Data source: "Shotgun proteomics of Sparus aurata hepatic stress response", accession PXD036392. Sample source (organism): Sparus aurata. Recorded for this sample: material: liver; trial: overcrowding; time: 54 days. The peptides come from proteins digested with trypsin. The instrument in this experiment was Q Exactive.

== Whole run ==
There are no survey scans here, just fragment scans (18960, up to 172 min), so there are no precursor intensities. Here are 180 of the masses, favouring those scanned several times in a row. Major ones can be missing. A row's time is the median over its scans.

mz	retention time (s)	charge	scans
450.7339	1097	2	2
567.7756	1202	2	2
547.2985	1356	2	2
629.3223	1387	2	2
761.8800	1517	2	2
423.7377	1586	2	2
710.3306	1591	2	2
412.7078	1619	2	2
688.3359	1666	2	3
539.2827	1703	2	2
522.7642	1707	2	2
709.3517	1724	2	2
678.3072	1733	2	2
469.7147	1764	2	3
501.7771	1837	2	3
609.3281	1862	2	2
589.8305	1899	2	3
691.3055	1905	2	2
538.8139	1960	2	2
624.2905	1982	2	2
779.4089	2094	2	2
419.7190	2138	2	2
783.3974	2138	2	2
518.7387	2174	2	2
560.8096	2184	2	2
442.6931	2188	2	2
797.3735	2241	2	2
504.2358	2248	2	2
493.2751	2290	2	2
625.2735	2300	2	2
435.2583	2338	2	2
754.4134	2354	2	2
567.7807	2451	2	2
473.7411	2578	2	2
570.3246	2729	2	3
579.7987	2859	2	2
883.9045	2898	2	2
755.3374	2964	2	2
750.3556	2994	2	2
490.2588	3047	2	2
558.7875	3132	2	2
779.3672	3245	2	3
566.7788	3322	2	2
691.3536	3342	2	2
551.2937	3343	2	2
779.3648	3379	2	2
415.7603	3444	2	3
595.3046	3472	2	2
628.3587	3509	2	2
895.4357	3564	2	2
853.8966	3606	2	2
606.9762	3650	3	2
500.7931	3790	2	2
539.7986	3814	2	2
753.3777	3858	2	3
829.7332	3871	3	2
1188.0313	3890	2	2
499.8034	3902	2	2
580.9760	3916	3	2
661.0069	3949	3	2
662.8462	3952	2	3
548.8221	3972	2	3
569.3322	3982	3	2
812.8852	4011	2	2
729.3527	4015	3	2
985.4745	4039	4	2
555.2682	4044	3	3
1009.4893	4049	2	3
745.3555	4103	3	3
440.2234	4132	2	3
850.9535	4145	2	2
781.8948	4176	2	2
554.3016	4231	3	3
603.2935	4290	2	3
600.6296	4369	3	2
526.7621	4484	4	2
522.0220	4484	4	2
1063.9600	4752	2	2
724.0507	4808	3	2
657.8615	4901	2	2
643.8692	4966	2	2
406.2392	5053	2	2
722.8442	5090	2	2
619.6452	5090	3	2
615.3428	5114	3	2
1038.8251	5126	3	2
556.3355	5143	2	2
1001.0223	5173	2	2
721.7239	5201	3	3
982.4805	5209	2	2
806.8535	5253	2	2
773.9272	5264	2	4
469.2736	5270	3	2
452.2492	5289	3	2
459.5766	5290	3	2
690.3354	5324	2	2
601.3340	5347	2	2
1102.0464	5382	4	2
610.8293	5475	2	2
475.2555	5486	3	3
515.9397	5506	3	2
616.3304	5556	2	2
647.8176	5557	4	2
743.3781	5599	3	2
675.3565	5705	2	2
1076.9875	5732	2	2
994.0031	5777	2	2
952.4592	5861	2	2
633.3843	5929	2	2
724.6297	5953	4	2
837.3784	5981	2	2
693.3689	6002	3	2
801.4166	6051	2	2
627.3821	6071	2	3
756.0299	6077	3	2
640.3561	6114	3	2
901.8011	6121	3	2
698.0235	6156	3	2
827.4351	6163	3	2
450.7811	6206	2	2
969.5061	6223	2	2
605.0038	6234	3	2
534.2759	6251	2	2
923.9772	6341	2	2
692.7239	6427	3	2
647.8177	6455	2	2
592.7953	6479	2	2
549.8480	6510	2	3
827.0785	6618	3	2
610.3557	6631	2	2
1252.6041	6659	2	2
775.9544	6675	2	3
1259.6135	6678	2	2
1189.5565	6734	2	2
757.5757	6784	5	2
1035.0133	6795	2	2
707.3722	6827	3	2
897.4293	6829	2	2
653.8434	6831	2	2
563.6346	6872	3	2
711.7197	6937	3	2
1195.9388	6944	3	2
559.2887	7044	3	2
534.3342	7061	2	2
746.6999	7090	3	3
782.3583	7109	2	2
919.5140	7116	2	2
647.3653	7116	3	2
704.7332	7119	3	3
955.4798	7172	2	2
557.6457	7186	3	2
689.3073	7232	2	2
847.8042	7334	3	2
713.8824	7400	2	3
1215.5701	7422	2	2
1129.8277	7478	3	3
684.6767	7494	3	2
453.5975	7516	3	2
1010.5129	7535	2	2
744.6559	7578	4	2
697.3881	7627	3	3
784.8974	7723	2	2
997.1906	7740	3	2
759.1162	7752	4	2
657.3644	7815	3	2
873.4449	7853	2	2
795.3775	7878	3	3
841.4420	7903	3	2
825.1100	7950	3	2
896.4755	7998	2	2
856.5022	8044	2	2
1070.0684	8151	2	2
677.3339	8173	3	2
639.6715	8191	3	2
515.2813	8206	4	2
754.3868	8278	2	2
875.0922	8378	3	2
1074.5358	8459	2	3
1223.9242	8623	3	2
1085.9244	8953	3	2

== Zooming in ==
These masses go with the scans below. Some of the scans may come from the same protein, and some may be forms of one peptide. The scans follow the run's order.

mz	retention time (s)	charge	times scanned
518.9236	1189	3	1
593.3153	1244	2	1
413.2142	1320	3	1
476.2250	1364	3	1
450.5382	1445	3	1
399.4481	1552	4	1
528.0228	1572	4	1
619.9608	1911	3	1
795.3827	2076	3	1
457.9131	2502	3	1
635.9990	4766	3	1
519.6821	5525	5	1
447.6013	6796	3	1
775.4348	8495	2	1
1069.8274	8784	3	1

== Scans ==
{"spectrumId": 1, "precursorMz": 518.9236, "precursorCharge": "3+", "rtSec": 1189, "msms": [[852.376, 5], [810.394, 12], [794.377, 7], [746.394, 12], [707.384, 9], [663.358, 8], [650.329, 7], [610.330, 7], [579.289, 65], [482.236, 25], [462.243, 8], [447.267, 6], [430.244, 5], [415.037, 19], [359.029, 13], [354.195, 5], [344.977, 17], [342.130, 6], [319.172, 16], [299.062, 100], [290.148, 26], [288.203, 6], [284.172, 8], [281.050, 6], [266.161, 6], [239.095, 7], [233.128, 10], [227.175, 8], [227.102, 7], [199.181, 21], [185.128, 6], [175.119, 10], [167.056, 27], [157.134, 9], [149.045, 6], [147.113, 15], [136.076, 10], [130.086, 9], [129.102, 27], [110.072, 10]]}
Top hit: KKYPEDGSAPYGSR, secure
Protein: Fructose-1,6-bisphosphatase 1 (fbp1b, A0A671VE97)
Annotated peaks: 579.289: y5, 129.102: b2^2+, 290.148: y5^2+, 482.236: y4, 319.172: y3, 136.076: immonium Y, 175.119: y1, 650.329: y6, 794.377: y8, 342.130: internal PED

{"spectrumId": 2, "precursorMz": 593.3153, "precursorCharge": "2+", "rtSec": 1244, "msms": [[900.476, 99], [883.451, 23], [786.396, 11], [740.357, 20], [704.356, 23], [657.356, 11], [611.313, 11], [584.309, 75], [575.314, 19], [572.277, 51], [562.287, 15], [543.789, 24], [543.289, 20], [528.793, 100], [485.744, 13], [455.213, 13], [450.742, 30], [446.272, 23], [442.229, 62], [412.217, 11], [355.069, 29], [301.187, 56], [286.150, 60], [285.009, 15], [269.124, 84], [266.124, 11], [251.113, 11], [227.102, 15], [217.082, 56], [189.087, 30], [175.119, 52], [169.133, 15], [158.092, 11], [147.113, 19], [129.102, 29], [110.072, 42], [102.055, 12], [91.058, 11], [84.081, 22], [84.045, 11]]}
Top hit: ERPVEEVTAR, secure
Protein: MICOS complex subunit MIC60 (IMMT, A0A671VUM2)
Annotated peaks: 528.793: y9^2+, 900.476: y8, 269.124: b2-NH3, 584.309: prec-H2O^2+, 442.229: y8-NH3^2+, 286.150: b2, 175.119: y1, 450.742: y8^2+, 446.272: y4, 704.356: y6, 883.451: y8-NH3, 740.357: b6, 575.314: y5, 455.213: internal PVEE, 102.055: a1, 158.092: y1-NH3, 611.313: b5, 84.045: immonium E-H2O, 786.396: y7-NH3

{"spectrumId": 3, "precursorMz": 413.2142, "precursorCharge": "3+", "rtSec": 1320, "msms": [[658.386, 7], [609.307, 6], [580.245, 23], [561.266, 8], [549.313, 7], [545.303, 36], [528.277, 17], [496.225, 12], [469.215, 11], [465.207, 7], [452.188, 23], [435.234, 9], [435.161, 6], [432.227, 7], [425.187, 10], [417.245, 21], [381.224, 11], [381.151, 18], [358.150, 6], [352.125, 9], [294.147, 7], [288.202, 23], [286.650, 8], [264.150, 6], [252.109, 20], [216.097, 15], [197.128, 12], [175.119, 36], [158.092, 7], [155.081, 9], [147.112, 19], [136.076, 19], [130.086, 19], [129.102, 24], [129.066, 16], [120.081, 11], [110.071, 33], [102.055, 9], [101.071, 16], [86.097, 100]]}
Top hit: NHEAQIQEIR, secure
Protein: a variant or close relative of Myosin-9 (MYH9, A0A671YF98)
Annotated peaks: 86.097: immonium L/I, 545.303: y4, 175.119: y1, 110.071: immonium H, 580.245: b5, 452.188: b4, 288.202: y2, 417.245: y3, 252.109: b2, 381.151: b3, 528.277: y4-NH3, 101.071: immonium Q, 102.055: immonium E, 158.092: y1-NH3, 658.386: y5, 264.150: y4-H2O^2+, 435.161: b4-NH3

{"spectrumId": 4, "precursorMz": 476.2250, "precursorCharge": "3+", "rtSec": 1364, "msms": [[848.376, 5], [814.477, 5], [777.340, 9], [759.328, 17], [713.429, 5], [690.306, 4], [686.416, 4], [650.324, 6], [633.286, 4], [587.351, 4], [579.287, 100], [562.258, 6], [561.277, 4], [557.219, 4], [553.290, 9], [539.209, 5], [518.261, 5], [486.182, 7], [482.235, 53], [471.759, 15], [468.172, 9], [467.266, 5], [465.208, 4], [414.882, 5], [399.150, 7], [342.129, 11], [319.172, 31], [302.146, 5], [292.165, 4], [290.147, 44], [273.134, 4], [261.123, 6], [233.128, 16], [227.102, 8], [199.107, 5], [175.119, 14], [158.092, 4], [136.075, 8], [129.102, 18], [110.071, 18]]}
Relative to scan 1, the neutral mass is about 128.10 Da lighter. The peaks in common include that scan's y1, y3, y4, y5, y5^2+ and y6.
Top hit: KYPEDGSAPYGSR, secure
Protein: Fructose-1,6-bisphosphatase 1 (fbp1b, A0A671VE97)
Annotated peaks: 579.287: y5, 482.235: y4, 290.147: y5^2+, 319.172: y3, 759.328: b7-H2O, 233.128: internal YP-CO, 175.119: y1, 342.129: internal PED, 777.340: b7, 227.102: internal PE, 136.075: immonium Y, 486.182: internal PEDGS, 399.150: internal PEDG, 261.123: internal YP, 650.324: y6, 562.258: y5-NH3, 848.376: b8, 302.146: y3-NH3, 199.107: internal PE-CO, 518.261: b4, 561.277: y5-H2O, 557.219: internal PEDGSA, 465.208: y4-NH3, 690.306: b6, 158.092: y1-NH3, 633.286: b5, 292.165: b2

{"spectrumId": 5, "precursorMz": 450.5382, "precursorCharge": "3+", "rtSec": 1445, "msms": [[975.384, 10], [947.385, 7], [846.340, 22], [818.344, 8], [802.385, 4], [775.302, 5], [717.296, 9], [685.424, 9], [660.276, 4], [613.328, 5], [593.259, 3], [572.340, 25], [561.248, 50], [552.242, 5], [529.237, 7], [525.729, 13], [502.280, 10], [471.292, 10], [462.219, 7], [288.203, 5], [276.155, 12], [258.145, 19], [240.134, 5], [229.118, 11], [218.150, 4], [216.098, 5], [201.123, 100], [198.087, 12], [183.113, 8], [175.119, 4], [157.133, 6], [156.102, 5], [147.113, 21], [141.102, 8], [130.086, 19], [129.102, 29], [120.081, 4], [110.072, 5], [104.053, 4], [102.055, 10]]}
Top hit: DLAGRDEMGEEK, secure
Protein: Myosin-9 (MYH9, A0A671YF98)
Annotated peaks: 201.123: a2, 561.248: y10^2+, 129.102: y1-H2O, 147.113: y1, 258.145: y2-H2O, 130.086: y1-NH3, 525.729: y9^2+, 276.155: y2, 229.118: b2, 102.055: immonium E, 462.219: y4, 552.242: y10-H2O^2+, 104.053: immonium M, 593.259: y5
Probable second peptide in the scan: GSAITGPVAK [z=2] - 216.098: b3, 218.150: y2, 471.292: y5, 572.340: y6, 685.424: y7

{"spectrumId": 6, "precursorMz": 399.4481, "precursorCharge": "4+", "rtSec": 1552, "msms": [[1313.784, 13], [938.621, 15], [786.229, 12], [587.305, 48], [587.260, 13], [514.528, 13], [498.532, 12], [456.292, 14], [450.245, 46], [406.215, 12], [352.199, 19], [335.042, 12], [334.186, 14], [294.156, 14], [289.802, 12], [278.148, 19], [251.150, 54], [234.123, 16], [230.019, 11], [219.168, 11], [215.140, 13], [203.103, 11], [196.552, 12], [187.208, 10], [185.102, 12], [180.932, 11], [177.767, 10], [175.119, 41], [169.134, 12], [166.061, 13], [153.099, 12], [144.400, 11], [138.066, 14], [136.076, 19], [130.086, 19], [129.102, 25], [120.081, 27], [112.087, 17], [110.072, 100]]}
Top hit: LHTEGDNQLHQFR, probable
Protein: malate synthase (ugl, A0A671VCU3)
Annotated peaks: 110.072: immonium H, 251.150: b2, 587.305: y4, 450.245: y3, 175.119: y1, 120.081: immonium F, 352.199: b3, 112.087: immonium R-NH3, 334.186: b3-H2O, 294.156: y4^2+, 406.215: y6-NH3^2+

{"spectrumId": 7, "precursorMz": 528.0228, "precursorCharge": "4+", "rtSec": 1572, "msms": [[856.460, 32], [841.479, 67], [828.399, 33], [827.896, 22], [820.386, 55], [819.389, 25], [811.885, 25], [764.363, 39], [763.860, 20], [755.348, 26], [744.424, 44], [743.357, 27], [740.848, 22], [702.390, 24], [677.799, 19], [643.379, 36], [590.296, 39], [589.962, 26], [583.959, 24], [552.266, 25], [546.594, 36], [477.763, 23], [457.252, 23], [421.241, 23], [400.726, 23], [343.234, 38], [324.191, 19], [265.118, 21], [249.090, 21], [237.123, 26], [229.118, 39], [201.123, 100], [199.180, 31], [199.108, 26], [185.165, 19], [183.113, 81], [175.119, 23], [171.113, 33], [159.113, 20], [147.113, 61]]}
Top hit: EVILQVDDERRNTEQHK, probable
Protein: Myosin-9 (MYH9, A0A671YF98)
Annotated peaks: 201.123: a2, 147.113: y1, 590.296: y14^3+ isotope, 229.118: b2, 828.399: y13^2+ isotope, 589.962: y14^3+, 755.348: y12-NH3^2+, 819.389: y13-NH3^2+, 552.266: y13^3+, 827.896: y13^2+, 763.860: y12^2+, 324.191: b3-H2O

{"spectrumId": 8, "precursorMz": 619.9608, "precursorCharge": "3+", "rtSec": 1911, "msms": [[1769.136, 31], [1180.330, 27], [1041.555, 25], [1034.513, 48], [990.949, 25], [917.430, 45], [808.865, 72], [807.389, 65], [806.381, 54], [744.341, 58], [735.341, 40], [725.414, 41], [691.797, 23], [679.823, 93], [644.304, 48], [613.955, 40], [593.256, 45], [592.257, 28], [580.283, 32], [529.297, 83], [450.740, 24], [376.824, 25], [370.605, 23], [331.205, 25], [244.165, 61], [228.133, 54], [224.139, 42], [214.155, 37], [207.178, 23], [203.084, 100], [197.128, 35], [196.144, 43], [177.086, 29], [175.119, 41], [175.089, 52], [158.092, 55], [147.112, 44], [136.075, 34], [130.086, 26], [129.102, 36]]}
Top hit: QLEEAEEEAQRANANR, probable
Protein: Myosin-9 (MYH9, A0A671YF98)
Annotated peaks: 679.823: y12^2+, 808.865: y14^2+, 744.341: y13^2+, 158.092: y1-NH3, 644.304: y11^2+, 224.139: b2-H2O, 175.119: y1, 613.955: prec-H2O^3+, 735.341: y13-H2O^2+, 214.155: a2, 450.740: y8^2+

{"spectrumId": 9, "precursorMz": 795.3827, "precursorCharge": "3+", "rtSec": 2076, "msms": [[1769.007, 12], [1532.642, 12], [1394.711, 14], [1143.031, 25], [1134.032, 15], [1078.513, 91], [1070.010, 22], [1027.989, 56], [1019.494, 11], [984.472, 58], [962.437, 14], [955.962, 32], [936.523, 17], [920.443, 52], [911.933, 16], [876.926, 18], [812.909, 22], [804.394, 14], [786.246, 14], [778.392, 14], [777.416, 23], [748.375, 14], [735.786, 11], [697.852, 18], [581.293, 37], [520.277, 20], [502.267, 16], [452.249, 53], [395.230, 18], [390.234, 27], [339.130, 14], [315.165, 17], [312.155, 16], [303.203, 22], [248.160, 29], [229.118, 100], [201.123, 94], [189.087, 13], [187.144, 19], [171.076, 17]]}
Top hit: VETSGASEQTSQQDRLNYSGVK, secure
Protein: Lysozyme g (LOC115585860, A0A671VP55)
Annotated peaks: 229.118: b2, 201.123: a2, 1078.513: y20^2+, 984.472: y18^2+, 1027.989: y19^2+, 920.443: y16^2+, 955.962: y17^2+, 390.234: y4, 1143.031: y21^2+, 303.203: y3, 876.926: y15^2+, 697.852: y12^2+, 936.523: y8, 171.076: internal TS-H2O, 911.933: y16-NH3^2+, 312.155: b3-H2O, 1134.032: y21-H2O^2+, 748.375: y13^2+, 189.087: internal TS

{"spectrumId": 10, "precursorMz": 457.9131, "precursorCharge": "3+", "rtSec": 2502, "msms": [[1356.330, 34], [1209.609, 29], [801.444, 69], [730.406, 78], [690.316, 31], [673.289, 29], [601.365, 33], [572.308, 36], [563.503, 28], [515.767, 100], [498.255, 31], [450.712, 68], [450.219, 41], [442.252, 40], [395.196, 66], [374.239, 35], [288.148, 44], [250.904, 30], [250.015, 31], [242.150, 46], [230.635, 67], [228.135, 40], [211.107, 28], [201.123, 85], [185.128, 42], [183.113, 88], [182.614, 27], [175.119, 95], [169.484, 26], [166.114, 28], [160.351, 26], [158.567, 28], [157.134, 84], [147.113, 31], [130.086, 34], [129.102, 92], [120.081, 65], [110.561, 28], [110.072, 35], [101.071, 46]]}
Top hit: EVILQVDDERR, secure
Protein: Myosin-9 (MYH9, A0A671YF98)
Annotated peaks: 515.767: y8^2+, 175.119: y1, 201.123: a2, 450.712: y7-NH3^2+, 230.635: y3^2+, 395.196: y6^2+, 101.071: immonium Q, 288.148: y4^2+, 450.219: y7-H2O^2+, 442.252: y3-H2O, 572.308: y9^2+, 690.316: y5, 673.289: y5-NH3, 211.107: b2-H2O, 166.114: y2^2+

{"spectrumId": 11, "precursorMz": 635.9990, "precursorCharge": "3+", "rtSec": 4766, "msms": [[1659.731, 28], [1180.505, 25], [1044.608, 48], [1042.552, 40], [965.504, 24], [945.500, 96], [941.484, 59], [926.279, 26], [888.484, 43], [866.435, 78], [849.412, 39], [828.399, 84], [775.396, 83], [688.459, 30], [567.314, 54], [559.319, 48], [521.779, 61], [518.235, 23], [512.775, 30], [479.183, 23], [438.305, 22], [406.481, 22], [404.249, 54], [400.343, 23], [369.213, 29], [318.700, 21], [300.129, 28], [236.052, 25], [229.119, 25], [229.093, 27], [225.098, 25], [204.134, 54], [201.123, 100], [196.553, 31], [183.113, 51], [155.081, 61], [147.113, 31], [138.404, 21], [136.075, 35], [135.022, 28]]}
Top hit: GATLSHFNIVNNAYTVGK, probable
Protein: Medium-chain acyl-CoA ligase ACSF2, mitochondrial (ACSF2, A0A671YHJ5)
Annotated peaks: 828.399: b8, 866.435: y8, 941.484: b9, 404.249: y4, 204.134: y2, 567.314: y5, 849.412: y8-NH3, 136.075: immonium Y, 147.113: y1, 300.129: internal NNA, 965.504: y9
Probable second peptide in the scan: DIPGLTDSTVPR [z=2] - 229.119: b2, 559.319: y5, 775.396: y7, 888.484: y8, 945.500: y9, 1042.552: y10

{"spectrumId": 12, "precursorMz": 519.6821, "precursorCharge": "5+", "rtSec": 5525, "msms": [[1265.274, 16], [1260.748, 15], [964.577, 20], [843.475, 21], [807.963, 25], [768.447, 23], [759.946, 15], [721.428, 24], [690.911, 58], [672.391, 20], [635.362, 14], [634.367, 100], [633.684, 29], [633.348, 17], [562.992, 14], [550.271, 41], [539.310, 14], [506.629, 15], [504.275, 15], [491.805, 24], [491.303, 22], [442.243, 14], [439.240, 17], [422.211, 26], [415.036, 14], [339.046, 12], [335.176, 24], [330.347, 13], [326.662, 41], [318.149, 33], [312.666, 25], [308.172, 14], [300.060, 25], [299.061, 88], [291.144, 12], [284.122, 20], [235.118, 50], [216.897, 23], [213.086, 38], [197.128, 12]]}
Top hit: AVHNQFPDAPHISQAPVLMLRPR, secure
Protein: malate synthase (ugl, A0A671VCU3)
Annotated peaks: 634.367: y11^2+, 690.911: y12^2+, 550.271: b5, 633.684: y17^3+ isotope, 422.211: b4, 807.963: y14^2+, 491.805: y8^2+ isotope, 768.447: y6-NH3, 491.303: y8^2+, 843.475: y15^2+, 284.122: internal PDA, 964.577: y8-NH3, 672.391: y5, 633.348: y17^3+, 506.629: y13^3+, 308.172: b3

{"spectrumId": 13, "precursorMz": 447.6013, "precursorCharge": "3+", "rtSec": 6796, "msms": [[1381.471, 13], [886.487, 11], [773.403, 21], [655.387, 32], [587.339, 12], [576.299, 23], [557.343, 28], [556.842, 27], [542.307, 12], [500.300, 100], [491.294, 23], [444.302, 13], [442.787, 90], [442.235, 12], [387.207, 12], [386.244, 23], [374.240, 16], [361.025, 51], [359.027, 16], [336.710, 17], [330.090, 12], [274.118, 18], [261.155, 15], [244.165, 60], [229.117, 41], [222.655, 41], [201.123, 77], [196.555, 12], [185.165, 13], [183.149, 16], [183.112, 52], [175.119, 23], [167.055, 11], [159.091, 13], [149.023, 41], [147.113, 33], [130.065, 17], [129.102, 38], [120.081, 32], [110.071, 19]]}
Top hit: EVIDLVLDRIR, secure
Protein: a variant or close relative of Tubulin alpha chain (LOC115585219, A0A671UZ00)
Annotated peaks: 500.300: y8^2+, 442.787: y7^2+, 201.123: a2, 222.655: y3^2+, 229.117: b2, 655.387: y5-NH3, 557.343: y9^2+ isotope, 556.842: y9^2+, 491.294: y8-H2O^2+, 175.119: y1, 386.244: y6^2+, 336.710: y5^2+, 444.302: y3, 542.307: y4-NH3

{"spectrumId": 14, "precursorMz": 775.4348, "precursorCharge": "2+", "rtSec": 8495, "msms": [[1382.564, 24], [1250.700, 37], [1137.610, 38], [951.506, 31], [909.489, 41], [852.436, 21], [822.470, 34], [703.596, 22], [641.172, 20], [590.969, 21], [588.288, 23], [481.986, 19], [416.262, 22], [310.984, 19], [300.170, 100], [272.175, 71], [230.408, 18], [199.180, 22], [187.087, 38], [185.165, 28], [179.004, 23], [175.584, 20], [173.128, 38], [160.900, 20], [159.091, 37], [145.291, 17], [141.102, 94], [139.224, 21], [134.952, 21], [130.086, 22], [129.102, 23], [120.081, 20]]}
Top hit: LWLSVEALNYTLK, probable
Protein: MICOS complex subunit MIC60 (IMMT, A0A671VUM2)
Annotated peaks: 300.170: b2, 272.175: a2, 1137.610: y10, 1250.700: y11, 159.091: immonium W, 822.470: y7, 951.506: y8, 129.102: y1-H2O, 130.086: y1-NH3

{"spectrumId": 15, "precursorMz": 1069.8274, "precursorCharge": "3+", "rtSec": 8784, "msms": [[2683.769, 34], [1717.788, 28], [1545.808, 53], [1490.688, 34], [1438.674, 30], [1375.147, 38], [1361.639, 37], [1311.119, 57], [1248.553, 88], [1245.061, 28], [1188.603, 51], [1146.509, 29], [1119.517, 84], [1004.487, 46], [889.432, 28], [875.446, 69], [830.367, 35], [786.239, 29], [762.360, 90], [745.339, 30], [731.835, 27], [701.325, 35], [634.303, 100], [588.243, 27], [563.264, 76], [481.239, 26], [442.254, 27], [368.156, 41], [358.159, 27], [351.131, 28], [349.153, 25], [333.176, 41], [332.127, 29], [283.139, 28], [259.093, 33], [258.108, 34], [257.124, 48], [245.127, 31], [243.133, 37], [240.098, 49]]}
Top hit: AMEQQLEEMRTQLEELEDELQATEDAK, secure
Protein: Myosin-9 (MYH9, A0A671YF98)
Annotated peaks: 634.303: y6, 762.360: y7, 1248.553: y11, 1119.517: y10, 563.264: y5, 875.446: y8, 240.098: internal EQ-H2O, 257.124: internal QQ, 1004.487: y9, 333.176: y3, 243.133: internal LE, 1361.639: y12, 830.367: b7, 701.325: b6, 258.108: internal EQ, 1490.688: y13, 259.093: internal EE, 1438.674: y24^2+, 745.339: y7-NH3, 332.127: b3, 1245.061: y21-H2O^2+, 1717.788: b14, 358.159: internal LED, 588.243: b5

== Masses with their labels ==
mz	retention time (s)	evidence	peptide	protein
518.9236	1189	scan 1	KKYPEDGSAPYGSR	fbp1b
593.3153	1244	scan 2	ERPVEEVTAR	IMMT
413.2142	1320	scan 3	NHEAQIQEIR	a variant or close relative of MYH9
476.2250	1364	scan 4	KYPEDGSAPYGSR	fbp1b
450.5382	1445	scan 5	DLAGRDEMGEEK	MYH9
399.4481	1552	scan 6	LHTEGDNQLHQFR	ugl
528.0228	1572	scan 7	EVILQVDDERRNTEQHK	MYH9
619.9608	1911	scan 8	QLEEAEEEAQRANANR	MYH9
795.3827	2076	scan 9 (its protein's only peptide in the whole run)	VETSGASEQTSQQDRLNYSGVK	Lysozyme g (A0A671VP55) (rests on one peptide)
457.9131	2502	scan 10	EVILQVDDERR	MYH9
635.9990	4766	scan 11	GATLSHFNIVNNAYTVGK	ACSF2
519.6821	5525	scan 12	AVHNQFPDAPHISQAPVLMLRPR	ugl
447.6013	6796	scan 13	EVIDLVLDRIR	a variant or close relative of Tubulin alpha chain (A0A671UZ00)
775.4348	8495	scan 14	LWLSVEALNYTLK	IMMT
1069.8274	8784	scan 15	AMEQQLEEMRTQLEELEDELQATEDAK	MYH9

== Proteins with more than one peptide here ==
- Scans 1 and 4: 2 peptides of Fructose-1,6-bisphosphatase 1 (fbp1b, A0A671VE97). These scans cover residues 231-244 of its 337 residues.
- Scans 2 and 14: 2 peptides of MICOS complex subunit MIC60 (IMMT, A0A671VUM2). These scans cover residues 205-214 and 572-584 of its 759 residues.
- Scans 3, 5, 7, 8, 10 and 15: 6 peptides of Myosin-9 (MYH9, A0A671YF98) or of its close relatives.
- Scans 6 and 12: 2 peptides of malate synthase (ugl, A0A671VCU3). These scans cover residues 177-199 and 415-427 of its 587 residues.